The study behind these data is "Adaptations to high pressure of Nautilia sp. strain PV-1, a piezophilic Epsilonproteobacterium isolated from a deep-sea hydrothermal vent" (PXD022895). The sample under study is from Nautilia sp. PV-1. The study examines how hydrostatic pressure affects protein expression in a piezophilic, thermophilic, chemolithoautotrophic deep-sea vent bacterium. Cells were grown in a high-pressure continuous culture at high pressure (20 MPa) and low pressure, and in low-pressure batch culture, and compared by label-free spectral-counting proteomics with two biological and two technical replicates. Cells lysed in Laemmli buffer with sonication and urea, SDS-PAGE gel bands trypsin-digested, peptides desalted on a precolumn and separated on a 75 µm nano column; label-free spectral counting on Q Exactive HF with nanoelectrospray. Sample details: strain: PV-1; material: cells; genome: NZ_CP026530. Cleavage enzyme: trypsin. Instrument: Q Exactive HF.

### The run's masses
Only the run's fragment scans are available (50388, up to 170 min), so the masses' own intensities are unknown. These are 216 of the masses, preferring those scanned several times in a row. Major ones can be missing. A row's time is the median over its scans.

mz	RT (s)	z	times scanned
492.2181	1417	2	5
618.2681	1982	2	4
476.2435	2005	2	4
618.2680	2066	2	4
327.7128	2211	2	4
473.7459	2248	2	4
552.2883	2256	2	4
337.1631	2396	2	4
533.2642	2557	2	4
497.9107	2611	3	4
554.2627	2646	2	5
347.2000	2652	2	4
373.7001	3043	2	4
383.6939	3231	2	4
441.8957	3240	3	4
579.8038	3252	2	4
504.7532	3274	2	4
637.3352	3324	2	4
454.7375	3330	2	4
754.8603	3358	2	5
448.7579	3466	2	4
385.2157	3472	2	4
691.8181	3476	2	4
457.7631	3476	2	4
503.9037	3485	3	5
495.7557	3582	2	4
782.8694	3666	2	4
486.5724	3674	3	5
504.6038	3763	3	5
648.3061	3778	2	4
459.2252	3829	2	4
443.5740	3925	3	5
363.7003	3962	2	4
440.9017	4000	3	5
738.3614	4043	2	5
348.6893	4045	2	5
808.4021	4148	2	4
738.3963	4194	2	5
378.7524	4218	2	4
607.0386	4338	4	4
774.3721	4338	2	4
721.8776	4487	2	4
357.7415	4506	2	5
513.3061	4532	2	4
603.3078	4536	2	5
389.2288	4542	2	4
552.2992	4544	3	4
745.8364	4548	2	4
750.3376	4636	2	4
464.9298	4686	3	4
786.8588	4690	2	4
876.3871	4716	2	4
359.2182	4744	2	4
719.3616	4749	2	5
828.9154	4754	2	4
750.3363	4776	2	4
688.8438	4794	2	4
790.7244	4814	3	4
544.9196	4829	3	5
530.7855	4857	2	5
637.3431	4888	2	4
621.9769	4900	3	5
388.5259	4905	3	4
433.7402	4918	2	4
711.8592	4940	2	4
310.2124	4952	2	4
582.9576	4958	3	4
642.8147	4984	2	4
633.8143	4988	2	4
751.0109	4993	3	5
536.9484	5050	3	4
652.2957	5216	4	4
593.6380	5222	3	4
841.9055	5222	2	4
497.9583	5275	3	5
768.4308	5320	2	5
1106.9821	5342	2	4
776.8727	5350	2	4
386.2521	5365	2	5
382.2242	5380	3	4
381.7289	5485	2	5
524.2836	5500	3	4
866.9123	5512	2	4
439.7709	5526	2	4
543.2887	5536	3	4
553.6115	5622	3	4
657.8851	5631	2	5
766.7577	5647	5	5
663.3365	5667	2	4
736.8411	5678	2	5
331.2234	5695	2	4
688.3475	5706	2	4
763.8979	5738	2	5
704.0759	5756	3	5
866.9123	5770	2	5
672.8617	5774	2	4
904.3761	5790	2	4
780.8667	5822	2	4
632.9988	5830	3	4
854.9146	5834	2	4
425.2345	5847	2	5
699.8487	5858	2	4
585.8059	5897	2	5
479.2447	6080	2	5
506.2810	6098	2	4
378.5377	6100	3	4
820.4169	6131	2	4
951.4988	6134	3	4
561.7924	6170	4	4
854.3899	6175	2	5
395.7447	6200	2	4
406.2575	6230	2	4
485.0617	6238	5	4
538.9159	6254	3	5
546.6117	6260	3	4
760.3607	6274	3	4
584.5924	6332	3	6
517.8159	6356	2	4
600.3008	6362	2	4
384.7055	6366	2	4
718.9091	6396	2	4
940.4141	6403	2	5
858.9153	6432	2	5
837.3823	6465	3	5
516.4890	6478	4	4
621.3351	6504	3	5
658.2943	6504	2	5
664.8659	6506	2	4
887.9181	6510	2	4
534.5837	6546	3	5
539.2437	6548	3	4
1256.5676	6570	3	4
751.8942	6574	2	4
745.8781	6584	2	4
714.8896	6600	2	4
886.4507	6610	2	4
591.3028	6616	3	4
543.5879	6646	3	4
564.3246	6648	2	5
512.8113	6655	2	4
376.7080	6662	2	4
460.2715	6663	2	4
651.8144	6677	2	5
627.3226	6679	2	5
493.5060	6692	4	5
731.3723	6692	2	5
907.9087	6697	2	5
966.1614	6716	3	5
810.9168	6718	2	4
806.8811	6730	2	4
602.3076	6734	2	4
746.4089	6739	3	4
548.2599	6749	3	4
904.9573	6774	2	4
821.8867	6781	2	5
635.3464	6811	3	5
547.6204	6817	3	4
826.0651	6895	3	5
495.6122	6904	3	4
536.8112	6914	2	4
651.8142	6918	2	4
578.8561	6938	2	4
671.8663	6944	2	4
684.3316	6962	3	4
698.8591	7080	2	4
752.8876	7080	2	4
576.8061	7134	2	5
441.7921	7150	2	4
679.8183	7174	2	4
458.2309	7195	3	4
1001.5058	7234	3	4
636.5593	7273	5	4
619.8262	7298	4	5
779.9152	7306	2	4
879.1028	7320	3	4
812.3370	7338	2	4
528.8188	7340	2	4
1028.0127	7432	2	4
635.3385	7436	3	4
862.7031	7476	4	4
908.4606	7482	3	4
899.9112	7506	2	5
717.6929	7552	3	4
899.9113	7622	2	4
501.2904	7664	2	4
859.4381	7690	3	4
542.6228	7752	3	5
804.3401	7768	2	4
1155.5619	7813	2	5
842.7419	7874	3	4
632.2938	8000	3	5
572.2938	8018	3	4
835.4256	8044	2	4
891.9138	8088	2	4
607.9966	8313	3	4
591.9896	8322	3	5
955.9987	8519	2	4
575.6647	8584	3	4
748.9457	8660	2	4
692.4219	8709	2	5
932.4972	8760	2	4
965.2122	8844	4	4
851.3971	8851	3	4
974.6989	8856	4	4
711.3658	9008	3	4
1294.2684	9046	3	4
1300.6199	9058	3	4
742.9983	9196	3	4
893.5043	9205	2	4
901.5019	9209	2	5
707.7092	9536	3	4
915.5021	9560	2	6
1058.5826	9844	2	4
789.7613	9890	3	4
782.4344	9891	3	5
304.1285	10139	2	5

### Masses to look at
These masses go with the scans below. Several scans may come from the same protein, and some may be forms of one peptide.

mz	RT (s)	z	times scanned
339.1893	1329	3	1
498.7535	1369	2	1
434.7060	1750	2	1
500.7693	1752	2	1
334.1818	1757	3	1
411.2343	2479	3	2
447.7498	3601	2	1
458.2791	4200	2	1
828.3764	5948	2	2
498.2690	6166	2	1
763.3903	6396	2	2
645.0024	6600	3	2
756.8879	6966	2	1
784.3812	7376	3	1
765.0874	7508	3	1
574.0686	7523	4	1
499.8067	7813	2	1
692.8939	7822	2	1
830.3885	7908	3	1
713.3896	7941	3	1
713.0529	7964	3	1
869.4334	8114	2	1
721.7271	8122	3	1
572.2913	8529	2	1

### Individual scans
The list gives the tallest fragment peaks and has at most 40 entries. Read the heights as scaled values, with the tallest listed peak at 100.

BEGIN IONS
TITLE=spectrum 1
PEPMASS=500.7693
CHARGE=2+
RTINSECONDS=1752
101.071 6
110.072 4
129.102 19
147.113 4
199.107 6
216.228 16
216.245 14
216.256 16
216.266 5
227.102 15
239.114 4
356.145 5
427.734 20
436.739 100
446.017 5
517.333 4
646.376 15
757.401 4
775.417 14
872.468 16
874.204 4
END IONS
Ion assignments:
* 147.11 = y1
* 517.33 = y4
* 646.38 = y5
* 775.42 = y6
* 872.47 = y7
* 436.74 = y7^2
* 129.10 = y1-H2O
* 757.40 = y6-H2O
* 427.73 = y7-H2O^2
* 101.07 = a2
* 199.11 = internal PE-CO
* 227.10 = internal PE
* 356.15 = internal PEE
Best match: GAPEELKEK
Match probability: 99%
Competing matches: none close

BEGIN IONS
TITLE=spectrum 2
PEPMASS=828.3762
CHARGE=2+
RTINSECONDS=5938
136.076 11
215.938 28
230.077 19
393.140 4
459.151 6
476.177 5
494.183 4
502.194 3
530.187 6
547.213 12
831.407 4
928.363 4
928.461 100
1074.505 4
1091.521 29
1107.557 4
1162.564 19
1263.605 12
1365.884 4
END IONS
Ion assignments:
* 831.41 = y7
* 928.46 = y8
* 1091.52 = y9
* 1162.56 = y10
* 1263.61 = y11
* 230.08 = b2
* 393.14 = b3
* 494.18 = b4
* 1074.51 = y9-NH3
* 476.18 = b4-H2O
* 547.21 = b5-H2O
* 136.08 = Y immonium
Best match: DNYTAYPGWEGNIR
Match probability: 90%
Competing matches: none close

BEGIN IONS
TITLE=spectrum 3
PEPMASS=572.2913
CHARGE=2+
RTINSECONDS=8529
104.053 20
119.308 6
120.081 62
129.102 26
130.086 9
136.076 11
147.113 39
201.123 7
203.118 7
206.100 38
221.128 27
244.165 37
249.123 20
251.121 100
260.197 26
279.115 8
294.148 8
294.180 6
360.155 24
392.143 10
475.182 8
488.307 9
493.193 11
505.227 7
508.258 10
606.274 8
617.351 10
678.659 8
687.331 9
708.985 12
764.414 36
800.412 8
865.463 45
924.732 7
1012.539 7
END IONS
Ion assignments:
* 147.11 = y1
* 260.20 = y2
* 488.31 = y4
* 617.35 = y5
* 764.41 = y6
* 865.46 = y7
* 1012.54 = y8
* 279.12 = b2
* 129.10 = y1-H2O
* 130.09 = y1-NH3
* 251.12 = a2
* 221.13 = internal FT-CO
* 249.12 = internal FT
* 392.14 = internal FED
* 493.19 = internal TFED
* 505.23 = internal FEDI
* 104.05 = M immonium
* 120.08 = F immonium
Best match: MFTFEDILK
Match probability: 99%
Competing matches: none close

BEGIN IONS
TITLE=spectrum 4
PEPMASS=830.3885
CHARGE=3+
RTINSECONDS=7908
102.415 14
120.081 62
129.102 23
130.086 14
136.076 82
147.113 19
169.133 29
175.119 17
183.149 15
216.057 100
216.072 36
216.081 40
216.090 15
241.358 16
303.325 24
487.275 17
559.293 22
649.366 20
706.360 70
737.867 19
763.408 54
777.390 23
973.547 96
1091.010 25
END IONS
Ion assignments: -
Best match: not identified

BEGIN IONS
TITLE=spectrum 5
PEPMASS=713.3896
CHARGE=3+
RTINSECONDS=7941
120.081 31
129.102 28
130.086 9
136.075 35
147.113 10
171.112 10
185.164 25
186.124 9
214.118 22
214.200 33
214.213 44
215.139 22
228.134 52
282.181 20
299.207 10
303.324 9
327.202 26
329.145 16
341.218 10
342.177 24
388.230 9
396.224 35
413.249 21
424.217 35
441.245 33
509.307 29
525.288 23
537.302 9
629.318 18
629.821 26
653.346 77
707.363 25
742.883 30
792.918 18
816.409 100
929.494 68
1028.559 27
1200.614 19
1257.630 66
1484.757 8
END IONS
Ion assignments:
* 388.23 = y3
* 525.29 = y4
* 653.35 = y6
* 816.41 = y7
* 929.49 = y8
* 1028.56 = y9
* 1200.61 = y11
* 1257.63 = y12
* 629.32 = y12^2
* 707.36 = y14^2
* 1484.76 = y15
* 742.88 = y15^2
* 228.13 = b3
* 342.18 = b4
* 441.25 = b5
* 424.22 = b5-NH3
* 537.30 = b6-NH3
* 413.25 = a5
* 171.11 = internal GL
* 186.12 = internal NV-CO
* 214.12 = internal NV
* 327.20 = internal LNV
* 329.15 = internal VGGD
* 341.22 = internal IVAG
* 136.08 = Y immonium
* 629.82 = y12^2 13C
Best match: GGLNVIVAGVGGDVIYGAHNVR isolated at M+1
Match probability: 99%
Competing matches: none close

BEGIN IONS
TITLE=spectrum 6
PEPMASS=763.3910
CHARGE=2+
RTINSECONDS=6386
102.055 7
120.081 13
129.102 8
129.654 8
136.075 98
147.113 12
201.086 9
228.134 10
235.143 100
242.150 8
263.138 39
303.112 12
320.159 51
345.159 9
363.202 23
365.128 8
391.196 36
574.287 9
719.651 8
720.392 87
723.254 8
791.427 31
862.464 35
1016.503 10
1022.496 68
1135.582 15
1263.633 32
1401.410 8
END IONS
Ion assignments:
* 147.11 = y1
* 720.39 = y6
* 791.43 = y7
* 862.46 = y8
* 1022.50 = y9
* 1135.58 = y10
* 1263.63 = y12
* 263.14 = b2
* 320.16 = b3
* 391.20 = b4
* 129.10 = y1-H2O
* 235.14 = a2
* 363.20 = a4
* 228.13 = internal VGA
* 242.15 = internal GAI
* 303.11 = internal C[+57.0215]AA
* 345.16 = internal AIC[+57.0215]
* 574.29 = internal PYALE
* 102.06 = E immonium
* 136.08 = Y immonium
Best match: YVGAIC[+57.0215]AAPYALEK
Match probability: 99%
Competing matches: none close

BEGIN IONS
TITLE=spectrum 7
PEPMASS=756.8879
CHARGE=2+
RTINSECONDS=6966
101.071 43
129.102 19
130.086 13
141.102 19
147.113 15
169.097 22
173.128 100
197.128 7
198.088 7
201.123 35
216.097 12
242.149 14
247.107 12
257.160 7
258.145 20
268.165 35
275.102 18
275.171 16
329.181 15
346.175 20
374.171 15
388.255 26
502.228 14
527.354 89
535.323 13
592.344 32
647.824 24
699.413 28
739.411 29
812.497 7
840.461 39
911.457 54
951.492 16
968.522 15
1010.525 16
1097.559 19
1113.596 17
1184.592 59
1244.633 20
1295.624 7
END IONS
Ion assignments:
* 147.11 = y1
* 275.17 = y2
* 388.26 = y3
* 535.32 = y4
* 592.34 = y5
* 739.41 = y6
* 840.46 = y7
* 968.52 = y8
* 1097.56 = y9
* 1184.59 = y10
* 201.12 = b2
* 329.18 = b3
* 129.10 = y1-H2O
* 130.09 = y1-NH3
* 257.16 = y2-H2O
* 258.15 = y2-NH3
* 951.49 = y8-NH3
* 1295.62 = y11-NH3
* 647.82 = y11-H2O^2
* 173.13 = a2
* 198.09 = internal QS-H2O
* 216.10 = internal QS
* 242.15 = internal LQ
* 101.07 = Q immonium
Best match: SLQSEQTFGFLQK
Match probability: 99%
Competing matches: none close

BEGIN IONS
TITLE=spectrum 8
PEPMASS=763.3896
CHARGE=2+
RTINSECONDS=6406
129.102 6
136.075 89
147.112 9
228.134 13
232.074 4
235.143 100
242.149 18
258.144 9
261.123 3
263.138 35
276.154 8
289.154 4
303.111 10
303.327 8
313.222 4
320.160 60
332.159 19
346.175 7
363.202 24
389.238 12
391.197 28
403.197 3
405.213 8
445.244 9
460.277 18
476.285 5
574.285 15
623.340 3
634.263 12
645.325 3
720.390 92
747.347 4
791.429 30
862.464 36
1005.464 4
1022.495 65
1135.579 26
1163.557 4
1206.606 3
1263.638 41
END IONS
The same precursor as scan 6 and at about the same time. The peaks in common include scan 6's b4, y1, y6, y7, y8, y9, y10 and y12.
Ion assignments:
* 147.11 = y1
* 276.15 = y2
* 389.24 = y3
* 460.28 = y4
* 623.34 = y5
* 720.39 = y6
* 791.43 = y7
* 862.46 = y8
* 1022.50 = y9
* 1135.58 = y10
* 1206.61 = y11
* 1263.64 = y12
* 263.14 = b2
* 320.16 = b3
* 391.20 = b4
* 129.10 = y1-H2O
* 258.14 = y2-H2O
* 1005.46 = y9-NH3
* 235.14 = a2
* 363.20 = a4
* 228.13 = internal VGA
* 232.07 = internal C[+57.0215]A
* 242.15 = internal GAI
* 261.12 = internal PY
* 303.11 = internal C[+57.0215]AA
* 332.16 = internal APY
* 403.20 = internal AAPY
* 445.24 = internal PYAL
* 574.29 = internal PYALE
* 136.08 = Y immonium
Best match: YVGAIC[+57.0215]AAPYALEK
Match probability: 99%
Competing matches: none close

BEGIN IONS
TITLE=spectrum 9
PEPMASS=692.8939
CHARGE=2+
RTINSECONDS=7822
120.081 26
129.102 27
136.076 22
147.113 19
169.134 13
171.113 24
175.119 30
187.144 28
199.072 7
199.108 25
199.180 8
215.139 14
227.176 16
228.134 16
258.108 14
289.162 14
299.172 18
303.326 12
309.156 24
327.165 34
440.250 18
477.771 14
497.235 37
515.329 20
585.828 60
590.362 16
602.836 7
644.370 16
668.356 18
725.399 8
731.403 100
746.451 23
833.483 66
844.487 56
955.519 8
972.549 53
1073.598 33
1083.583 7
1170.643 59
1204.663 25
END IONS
Ion assignments:
* 175.12 = y1
* 289.16 = y2
* 515.33 = y4
* 644.37 = y5
* 731.40 = y6
* 844.49 = y7
* 972.55 = y8
* 1073.60 = y9
* 1170.64 = y10
* 585.83 = y10^2
* 215.14 = b2
* 955.52 = y8-NH3
* 477.77 = y8-H2O^2
* 187.14 = a2
* 171.11 = internal TP-CO
* 199.11 = internal TP
* 199.18 = internal LL-CO
* 227.18 = internal LL
* 228.13 = internal LN
* 309.16 = internal PTQ-H2O
* 327.17 = internal PTQ
* 440.25 = internal PTQI
Best match: LTPTQISELLNR
Match probability: 99%
Competing matches: none close

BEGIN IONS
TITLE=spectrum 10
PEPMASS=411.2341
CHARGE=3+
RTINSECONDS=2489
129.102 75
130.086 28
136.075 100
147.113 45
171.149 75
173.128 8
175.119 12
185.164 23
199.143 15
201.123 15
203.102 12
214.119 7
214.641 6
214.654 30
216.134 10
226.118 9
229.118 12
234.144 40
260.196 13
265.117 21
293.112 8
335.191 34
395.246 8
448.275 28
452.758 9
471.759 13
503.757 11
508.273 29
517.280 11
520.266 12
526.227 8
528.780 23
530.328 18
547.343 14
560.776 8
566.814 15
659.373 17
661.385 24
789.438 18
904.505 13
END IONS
Ion assignments:
* 147.11 = y1
* 234.14 = y2
* 335.19 = y3
* 448.28 = y4
* 547.34 = y5
* 661.39 = y6
* 395.25 = y7^2
* 904.51 = y8
* 452.76 = y8^2
* 517.28 = y9^2
* 566.81 = y10^2
* 199.14 = b2
* 129.10 = y1-H2O
* 130.09 = y1-NH3
* 216.13 = y2-H2O
* 508.27 = y9-H2O^2
* 171.15 = a2
* 201.12 = internal VE-CO
* 214.12 = internal NV
* 229.12 = internal VE
Best match: VVEDKNVLTSK
Match probability: 99%
Competing matches: none close

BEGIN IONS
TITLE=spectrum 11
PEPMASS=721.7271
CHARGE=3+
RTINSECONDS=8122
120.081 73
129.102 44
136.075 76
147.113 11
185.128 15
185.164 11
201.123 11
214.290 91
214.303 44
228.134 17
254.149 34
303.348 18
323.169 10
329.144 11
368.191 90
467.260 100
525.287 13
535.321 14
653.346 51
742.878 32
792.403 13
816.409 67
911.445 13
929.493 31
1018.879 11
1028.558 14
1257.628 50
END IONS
Ion assignments:
* 525.29 = y4
* 653.35 = y6
* 816.41 = y7
* 929.49 = y8
* 1028.56 = y9
* 1257.63 = y12
* 742.88 = y15^2
* 254.15 = b3
* 368.19 = b4
* 467.26 = b5
* 228.13 = internal LN
* 329.14 = internal VGGD
* 136.08 = Y immonium
Best match: [+26.0157]-GGLNVIVAGVGGDVIYGAHNVR
Match probability: 85%
Competing matches: none close

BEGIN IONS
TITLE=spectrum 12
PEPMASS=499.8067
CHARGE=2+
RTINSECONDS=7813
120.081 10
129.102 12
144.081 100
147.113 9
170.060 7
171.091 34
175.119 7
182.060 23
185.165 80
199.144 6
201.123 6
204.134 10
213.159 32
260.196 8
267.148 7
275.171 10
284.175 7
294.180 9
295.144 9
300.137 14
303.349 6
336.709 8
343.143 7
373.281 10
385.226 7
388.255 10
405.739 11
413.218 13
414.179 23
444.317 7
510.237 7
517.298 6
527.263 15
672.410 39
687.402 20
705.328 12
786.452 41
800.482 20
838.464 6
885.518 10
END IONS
Ion assignments:
* 147.11 = y1
* 260.20 = y2
* 373.28 = y3
* 444.32 = y4
* 672.41 = y6
* 336.71 = y6^2
* 786.45 = y7
* 885.52 = y8
* 213.16 = b2
* 129.10 = y1-H2O
* 185.17 = a2
* 300.14 = internal PMA
* 343.14 = internal NPM
* 413.22 = internal PMAI
* 414.18 = internal NPMA
Best match: IVNPMAILK
Match probability: 99%
Competing matches: none close

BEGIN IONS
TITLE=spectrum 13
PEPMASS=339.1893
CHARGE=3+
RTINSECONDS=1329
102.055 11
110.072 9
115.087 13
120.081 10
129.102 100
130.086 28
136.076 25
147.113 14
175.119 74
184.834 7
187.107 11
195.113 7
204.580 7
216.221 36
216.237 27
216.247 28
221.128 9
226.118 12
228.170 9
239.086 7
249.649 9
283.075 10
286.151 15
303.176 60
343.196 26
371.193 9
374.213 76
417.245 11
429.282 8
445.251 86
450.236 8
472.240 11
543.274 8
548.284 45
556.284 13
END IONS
Ion assignments:
* 175.12 = y1
* 303.18 = y2
* 374.21 = y3
* 445.25 = y4
* 228.17 = b2
* 343.20 = b3
* 286.15 = y2-NH3
* 556.28 = y5-H2O
* 371.19 = internal VEAA
* 472.24 = internal KDVE
* 102.06 = E immonium
Best match: VKDVEAAQR
Match probability: 95%
Competing matches: none close

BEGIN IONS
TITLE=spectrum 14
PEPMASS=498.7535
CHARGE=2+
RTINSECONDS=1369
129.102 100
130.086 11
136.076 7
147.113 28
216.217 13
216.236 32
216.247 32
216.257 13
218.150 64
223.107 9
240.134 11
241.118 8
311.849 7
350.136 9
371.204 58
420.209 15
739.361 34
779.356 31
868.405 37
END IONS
Ion assignments:
* 147.11 = y1
* 218.15 = y2
* 420.21 = y4
* 739.36 = y7
* 868.41 = y8
* 779.36 = b7
* 129.10 = y1-H2O
* 130.09 = y1-NH3
* 240.13 = b2-H2O
* 241.12 = b2-NH3
* 350.14 = internal EGY
* 136.08 = Y immonium
Best match: KEGYVSDAK
Match probability: 99%
Competing matches: none close

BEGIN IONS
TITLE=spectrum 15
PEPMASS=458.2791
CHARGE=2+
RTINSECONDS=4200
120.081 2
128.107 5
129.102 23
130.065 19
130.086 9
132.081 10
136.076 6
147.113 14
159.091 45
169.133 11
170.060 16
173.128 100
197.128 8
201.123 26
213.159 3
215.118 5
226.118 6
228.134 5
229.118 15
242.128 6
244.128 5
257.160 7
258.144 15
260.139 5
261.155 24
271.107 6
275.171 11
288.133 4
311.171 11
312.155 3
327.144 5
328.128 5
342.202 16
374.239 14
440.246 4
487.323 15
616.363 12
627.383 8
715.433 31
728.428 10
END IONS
Ion assignments:
* 147.11 = y1
* 275.17 = y2
* 374.24 = y3
* 487.32 = y4
* 616.36 = y5
* 715.43 = y6
* 201.12 = b2
* 129.10 = y1-H2O
* 130.09 = y1-NH3
* 257.16 = y2-H2O
* 258.14 = y2-NH3
* 173.13 = a2
* 213.16 = internal IV
* 228.13 = internal VQ
* 229.12 = internal VE
* 342.20 = internal IVE
Best match: SIVEIVQK
Match probability: 98%
Competing matches: none close

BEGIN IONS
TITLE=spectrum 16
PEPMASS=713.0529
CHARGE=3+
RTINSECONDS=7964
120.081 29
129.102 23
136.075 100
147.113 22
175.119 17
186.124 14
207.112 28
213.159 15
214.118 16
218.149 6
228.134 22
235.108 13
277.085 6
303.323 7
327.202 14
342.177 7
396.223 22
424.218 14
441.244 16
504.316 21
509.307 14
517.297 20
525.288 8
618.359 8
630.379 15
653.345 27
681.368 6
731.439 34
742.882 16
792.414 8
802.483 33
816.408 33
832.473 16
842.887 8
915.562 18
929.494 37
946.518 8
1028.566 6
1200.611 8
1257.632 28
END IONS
Relative to scan 11, the neutral mass is about 26.02 Da lighter. Recurring here: that scan's y4, y6, y7, y8, y9, y12 and y15^2. Moved by the same mass: scan 11's b3 to 228.13, b4 to 342.18, b5 to 441.24.
Ion assignments:
* 175.12 = y1
* 525.29 = y4
* 653.35 = y6
* 816.41 = y7
* 929.49 = y8
* 1028.57 = y9
* 1200.61 = y11
* 1257.63 = y12
* 742.88 = y15^2
* 792.41 = y16^2
* 228.13 = b3
* 342.18 = b4
* 441.24 = b5
* 946.52 = y19-H2O^2
* 424.22 = b5-NH3
* 186.12 = internal NV-CO
* 213.16 = internal VI
* 214.12 = internal NV
* 327.20 = internal LNV
* 136.08 = Y immonium
Best match: GGLNVIVAGVGGDVIYGAHNVR
Match probability: 99%
Competing matches: none close

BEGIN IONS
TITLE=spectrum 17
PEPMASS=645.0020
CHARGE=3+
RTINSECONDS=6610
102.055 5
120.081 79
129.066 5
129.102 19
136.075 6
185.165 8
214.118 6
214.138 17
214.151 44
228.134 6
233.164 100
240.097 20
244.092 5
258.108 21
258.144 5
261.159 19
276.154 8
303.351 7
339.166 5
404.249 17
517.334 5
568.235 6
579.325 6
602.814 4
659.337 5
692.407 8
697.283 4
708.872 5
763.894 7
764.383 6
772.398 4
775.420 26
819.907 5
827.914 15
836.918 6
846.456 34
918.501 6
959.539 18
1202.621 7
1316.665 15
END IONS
Ion assignments:
* 276.15 = y2
* 404.25 = y3
* 517.33 = y4
* 775.42 = y6
* 846.46 = y7
* 959.54 = y8
* 1202.62 = y10
* 1316.67 = y11
* 772.40 = y13^2
* 836.92 = y14^2
* 261.16 = b2
* 129.10 = y1-H2O
* 258.14 = y2-H2O
* 763.89 = y13-NH3^2
* 827.91 = y14-H2O^2
* 233.16 = a2
* 214.12 = internal VN
* 228.13 = internal QV
* 240.10 = internal EQ-H2O
* 244.09 = internal NE
* 258.11 = internal EQ
* 102.06 = E immonium
* 120.08 = F immonium
Best match: FIEQVNNELAEEIKEK
Match probability: 99%
Competing matches: none close

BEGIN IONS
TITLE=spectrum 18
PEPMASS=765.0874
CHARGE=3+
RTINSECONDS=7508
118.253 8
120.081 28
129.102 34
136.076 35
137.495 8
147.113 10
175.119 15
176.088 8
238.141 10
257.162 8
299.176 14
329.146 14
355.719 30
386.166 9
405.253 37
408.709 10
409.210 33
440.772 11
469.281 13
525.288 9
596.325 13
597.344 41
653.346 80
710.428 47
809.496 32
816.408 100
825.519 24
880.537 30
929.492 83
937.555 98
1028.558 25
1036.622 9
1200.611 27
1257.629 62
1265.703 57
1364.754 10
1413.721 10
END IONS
Against scan 16, the neutral mass is about 156.10 Da heavier. Shared peaks include that scan's y1, y4, y6, y7, y8, y9, y11 and y12. Shifted by that mass: scan 16's b5 to 597.34 (b6 here).
Ion assignments:
* 175.12 = y1
* 525.29 = y4
* 596.33 = y5
* 653.35 = y6
* 816.41 = y7
* 408.71 = y7^2
* 929.49 = y8
* 1028.56 = y9
* 1200.61 = y11
* 1257.63 = y12
* 1413.72 = y14
* 597.34 = b6
* 299.18 = b6^2
* 710.43 = b7
* 355.72 = b7^2
* 809.50 = b8
* 405.25 = b8^2
* 880.54 = b9
* 440.77 = b9^2
* 937.56 = b10
* 469.28 = b10^2
* 1036.62 = b11
* 1265.70 = b14
* 1364.75 = b15
* 257.16 = y2-NH3
* 329.15 = internal VGGD
* 136.08 = Y immonium
Best match: RGGLNVIVAGVGGDVIYGAHNVR
Match probability: 99%
Competing matches: none close

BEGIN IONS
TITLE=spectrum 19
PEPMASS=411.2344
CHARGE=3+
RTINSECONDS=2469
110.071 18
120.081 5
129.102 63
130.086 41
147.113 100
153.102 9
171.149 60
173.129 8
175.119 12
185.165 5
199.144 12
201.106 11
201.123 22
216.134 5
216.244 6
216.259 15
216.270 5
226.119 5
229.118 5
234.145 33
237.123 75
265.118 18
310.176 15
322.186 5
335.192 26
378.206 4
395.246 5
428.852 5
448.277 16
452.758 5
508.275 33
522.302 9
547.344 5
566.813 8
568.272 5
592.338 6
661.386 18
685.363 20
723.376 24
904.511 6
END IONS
Same precursor as scan 10 and at about the same time. Recurring here: that scan's y3, y4, y5, y6, y7^2, y8, y8^2 and y10^2.
Ion assignments:
* 147.11 = y1
* 234.15 = y2
* 335.19 = y3
* 448.28 = y4
* 547.34 = y5
* 661.39 = y6
* 395.25 = y7^2
* 904.51 = y8
* 452.76 = y8^2
* 566.81 = y10^2
* 199.14 = b2
* 129.10 = y1-H2O
* 130.09 = y1-NH3
* 216.13 = y2-H2O
* 508.28 = y9-H2O^2
* 310.18 = b3-H2O
* 171.15 = a2
* 201.12 = internal VE-CO
* 229.12 = internal VE
Best match: VVEDKNVLTSK
Match probability: 99%
Competing matches: none close

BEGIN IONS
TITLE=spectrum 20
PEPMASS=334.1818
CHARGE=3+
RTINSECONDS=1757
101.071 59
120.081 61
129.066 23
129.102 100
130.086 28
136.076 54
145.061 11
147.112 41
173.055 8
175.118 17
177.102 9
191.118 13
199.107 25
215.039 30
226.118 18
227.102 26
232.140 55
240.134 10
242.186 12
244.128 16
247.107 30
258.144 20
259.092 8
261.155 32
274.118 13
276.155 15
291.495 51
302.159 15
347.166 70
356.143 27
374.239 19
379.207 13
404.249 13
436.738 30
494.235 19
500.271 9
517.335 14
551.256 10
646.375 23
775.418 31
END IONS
The same neutral mass as scan 1, in a different charge state and at about the same time. Shared peaks include scan 1's y1, y4, y5, y6 and y7^2.
Ion assignments:
* 147.11 = y1
* 276.16 = y2
* 404.25 = y3
* 517.34 = y4
* 646.38 = y5
* 775.42 = y6
* 436.74 = y7^2
* 291.50 = y7^3
* 129.07 = b2
* 226.12 = b3
* 129.10 = y1-H2O
* 130.09 = y1-NH3
* 258.14 = y2-H2O
* 379.21 = y6-H2O^2
* 101.07 = a2
* 356.14 = internal PEE
* 500.27 = internal EELK
Best match: GAPEELKEK
Match probability: 99%
Competing matches: none close

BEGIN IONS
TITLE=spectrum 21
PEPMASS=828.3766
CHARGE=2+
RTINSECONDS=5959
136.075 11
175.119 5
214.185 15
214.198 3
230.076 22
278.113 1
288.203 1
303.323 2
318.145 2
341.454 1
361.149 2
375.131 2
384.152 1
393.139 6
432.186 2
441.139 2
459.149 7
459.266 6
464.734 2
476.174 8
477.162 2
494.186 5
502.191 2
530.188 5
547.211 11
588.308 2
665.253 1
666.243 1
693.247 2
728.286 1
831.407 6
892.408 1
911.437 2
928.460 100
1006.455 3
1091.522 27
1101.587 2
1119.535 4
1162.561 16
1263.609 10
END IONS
The same precursor as scan 2 and at about the same time. The peaks in common include that scan's b2, b3, b4, y7, y8, y9, y10 and y11.
Ion assignments:
* 175.12 = y1
* 288.20 = y2
* 459.27 = y4
* 588.31 = y5
* 831.41 = y7
* 928.46 = y8
* 464.73 = y8^2
* 1091.52 = y9
* 1162.56 = y10
* 1263.61 = y11
* 230.08 = b2
* 393.14 = b3
* 494.19 = b4
* 728.29 = b6
* 911.44 = y8-NH3
* 375.13 = b3-H2O
* 476.17 = b4-H2O
* 477.16 = b4-NH3
* 547.21 = b5-H2O
* 278.11 = internal NY
* 318.15 = internal YPG
* 136.08 = Y immonium
Best match: DNYTAYPGWEGNIR
Match probability: 99%
Competing matches: none close

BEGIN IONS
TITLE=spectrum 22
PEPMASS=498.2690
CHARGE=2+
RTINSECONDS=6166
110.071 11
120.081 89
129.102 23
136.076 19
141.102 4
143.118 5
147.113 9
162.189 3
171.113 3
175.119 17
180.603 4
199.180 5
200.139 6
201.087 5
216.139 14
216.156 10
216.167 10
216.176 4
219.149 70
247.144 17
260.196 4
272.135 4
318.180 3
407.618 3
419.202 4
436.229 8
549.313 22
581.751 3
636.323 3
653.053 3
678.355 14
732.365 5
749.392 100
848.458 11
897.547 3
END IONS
Ion assignments:
* 175.12 = y1
* 436.23 = y3
* 549.31 = y4
* 678.36 = y5
* 749.39 = y6
* 848.46 = y7
* 247.14 = b2
* 318.18 = b3
* 272.14 = y2-NH3
* 419.20 = y3-NH3
* 732.37 = y6-NH3
* 219.15 = a2
* 143.12 = internal VA-CO
* 171.11 = internal VA
* 201.09 = internal AE
* 120.08 = F immonium
Best match: FVAEIFNR
Match probability: 99%
Competing matches: none close

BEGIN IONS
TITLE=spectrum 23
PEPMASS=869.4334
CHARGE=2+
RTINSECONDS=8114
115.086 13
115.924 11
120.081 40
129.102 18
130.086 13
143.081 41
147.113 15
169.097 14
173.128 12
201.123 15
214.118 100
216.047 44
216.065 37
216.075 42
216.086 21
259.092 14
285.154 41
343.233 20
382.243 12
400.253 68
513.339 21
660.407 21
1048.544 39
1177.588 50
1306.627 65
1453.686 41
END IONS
Ion assignments:
* 147.11 = y1
* 343.23 = y3
* 400.25 = y4
* 513.34 = y5
* 660.41 = y6
* 1048.54 = y9
* 1177.59 = y10
* 1306.63 = y11
* 1453.69 = y12
* 143.08 = b2
* 214.12 = b3
* 285.15 = b4
* 129.10 = y1-H2O
* 130.09 = y1-NH3
* 382.24 = y4-H2O
* 115.09 = a2
* 259.09 = internal EE
* 120.08 = F immonium
Best match: AAAAFEEEMQFLGPVK
Match probability: 99%
Competing matches: none close

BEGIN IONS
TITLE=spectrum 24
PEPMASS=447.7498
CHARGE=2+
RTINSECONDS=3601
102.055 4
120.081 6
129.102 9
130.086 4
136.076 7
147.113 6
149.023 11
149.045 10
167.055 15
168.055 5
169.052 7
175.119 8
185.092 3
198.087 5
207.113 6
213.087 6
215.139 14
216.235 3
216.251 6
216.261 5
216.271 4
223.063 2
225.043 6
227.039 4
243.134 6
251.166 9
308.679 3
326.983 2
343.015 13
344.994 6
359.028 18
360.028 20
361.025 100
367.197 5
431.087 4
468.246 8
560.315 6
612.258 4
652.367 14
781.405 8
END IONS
Ion assignments:
* 147.11 = y1
* 367.20 = y3
* 468.25 = y4
* 652.37 = y6
* 781.41 = y7
* 243.13 = b2
* 129.10 = y1-H2O
* 130.09 = y1-NH3
* 215.14 = a2
* 102.06 = E immonium
* 136.08 = Y immonium
Best match: LEALTGYK
Match probability: 90%
Competing matches: none close

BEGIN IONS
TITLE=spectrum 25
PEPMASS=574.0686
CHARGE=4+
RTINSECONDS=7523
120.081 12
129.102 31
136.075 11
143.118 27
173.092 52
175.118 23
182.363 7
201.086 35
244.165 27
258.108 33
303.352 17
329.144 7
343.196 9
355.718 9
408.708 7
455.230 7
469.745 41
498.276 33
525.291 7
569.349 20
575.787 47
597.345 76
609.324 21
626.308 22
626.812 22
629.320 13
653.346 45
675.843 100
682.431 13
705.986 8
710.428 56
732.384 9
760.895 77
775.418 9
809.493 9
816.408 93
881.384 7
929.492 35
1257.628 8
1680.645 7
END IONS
The same neutral mass as scan 18, at another charge and at about the same time. Shared peaks include scan 18's b8, y1, y4, y6, y7, y7^2, y8 and y12.
Ion assignments:
* 175.12 = y1
* 525.29 = y4
* 653.35 = y6
* 816.41 = y7
* 408.71 = y7^2
* 929.49 = y8
* 1257.63 = y12
* 629.32 = y12^2
* 498.28 = b5
* 597.35 = b6
* 710.43 = b7
* 355.72 = b7^2
* 809.49 = b8
* 569.35 = a6
* 682.43 = a7
* 329.14 = internal VGGD
* 136.08 = Y immonium
Best match: RGGLNVIVAGVGGDVIYGAHNVR
Match probability: 90%
Competing matches: none close

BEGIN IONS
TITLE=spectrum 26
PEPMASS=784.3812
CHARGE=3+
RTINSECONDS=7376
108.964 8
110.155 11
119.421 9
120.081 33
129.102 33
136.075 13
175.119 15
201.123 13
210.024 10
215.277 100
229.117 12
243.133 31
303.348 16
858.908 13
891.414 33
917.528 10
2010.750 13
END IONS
Ion assignments: -
Best match: unassigned

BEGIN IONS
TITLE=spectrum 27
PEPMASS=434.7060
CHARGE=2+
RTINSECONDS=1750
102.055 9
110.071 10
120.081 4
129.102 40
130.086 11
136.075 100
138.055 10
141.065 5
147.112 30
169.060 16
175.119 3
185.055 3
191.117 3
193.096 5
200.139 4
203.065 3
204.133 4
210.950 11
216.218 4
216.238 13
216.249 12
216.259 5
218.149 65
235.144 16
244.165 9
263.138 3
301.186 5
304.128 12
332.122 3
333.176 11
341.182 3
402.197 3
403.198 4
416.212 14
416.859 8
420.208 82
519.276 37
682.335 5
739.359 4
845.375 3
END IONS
Against scan 14, the neutral mass is about 128.09 Da lighter. Recurring here: that scan's y1, y2, y4 and y7.
Ion assignments:
* 147.11 = y1
* 218.15 = y2
* 333.18 = y3
* 420.21 = y4
* 519.28 = y5
* 682.34 = y6
* 739.36 = y7
* 129.10 = y1-H2O
* 130.09 = y1-NH3
* 200.14 = y2-H2O
* 402.20 = y4-H2O
* 169.06 = b2-H2O
* 332.12 = b3-H2O
* 102.06 = a1
* 185.06 = internal SD-H2O
* 203.07 = internal SD
* 235.14 = internal YV-CO
* 263.14 = internal YV
* 136.08 = Y immonium
Best match: EGYVSDAK
Match probability: 99%
Competing matches: none close

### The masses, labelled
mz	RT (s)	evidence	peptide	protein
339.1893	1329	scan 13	VKDVEAAQR	fliG
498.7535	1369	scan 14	KEGYVSDAK	DJ-1 (B9L8M6)
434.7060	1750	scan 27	EGYVSDAK	DJ-1 (B9L8M6)
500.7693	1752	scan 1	GAPEELKEK	fliG
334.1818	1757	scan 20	GAPEELKEK	fliG
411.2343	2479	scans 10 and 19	VVEDKNVLTSK	DJ-1 (B9L8M6)
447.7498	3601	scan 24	LEALTGYK	fliG
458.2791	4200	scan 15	SIVEIVQK	fliG
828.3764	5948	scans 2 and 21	DNYTAYPGWEGNIR	DJ-1 (B9L8M6)
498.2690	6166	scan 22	FVAEIFNR	fliG
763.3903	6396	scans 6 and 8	YVGAIC[+57.0215]AAPYALEK	DJ-1 (B9L8M6)
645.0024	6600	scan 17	FIEQVNNELAEEIKEK	fliG
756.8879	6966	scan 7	SLQSEQTFGFLQK	fliG
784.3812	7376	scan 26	unknown	-
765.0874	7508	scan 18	RGGLNVIVAGVGGDVIYGAHNVR	DJ-1 (B9L8M6)
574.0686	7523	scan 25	RGGLNVIVAGVGGDVIYGAHNVR	DJ-1 (B9L8M6)
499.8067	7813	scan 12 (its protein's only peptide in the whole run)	IVNPMAILK	Formylmethanofuran dehydrogenase subunit E domain-containing protein (B9L815) (rests on one peptide)
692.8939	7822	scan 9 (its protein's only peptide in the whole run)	LTPTQISELLNR	Transcriptional regulator, MarR family (B9L724) (rests on one peptide)
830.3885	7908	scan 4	unknown	-
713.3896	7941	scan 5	GGLNVIVAGVGGDVIYGAHNVR isolated at M+1	DJ-1 (B9L8M6)
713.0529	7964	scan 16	GGLNVIVAGVGGDVIYGAHNVR	DJ-1 (B9L8M6)
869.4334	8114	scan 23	AAAAFEEEMQFLGPVK	fliG
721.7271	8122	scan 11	[+26.0157]-GGLNVIVAGVGGDVIYGAHNVR	DJ-1 (B9L8M6)
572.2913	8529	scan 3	MFTFEDILK	fliG

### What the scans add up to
- Scans 1, 3, 7, 13, 15, 17, 20, 22, 23 and 24: 9 peptides of Flagellar motor switch protein FliG (fliG, B9LA39, Nautilia profundicola). These scans cover residues 110-122, 193-200, 208-215, 227-251, 275-283 and 292-324 of its 341 residues.
- Scans 2, 5, 6, 8, 10, 11, 14, 16, 18, 19, 21, 25 and 27: 7 peptides of DJ-1 (NAMH_0568, B9L8M6, Nautilia profundicola). These scans cover residues 27-49, 98-111 and 117-150 of its 184 residues.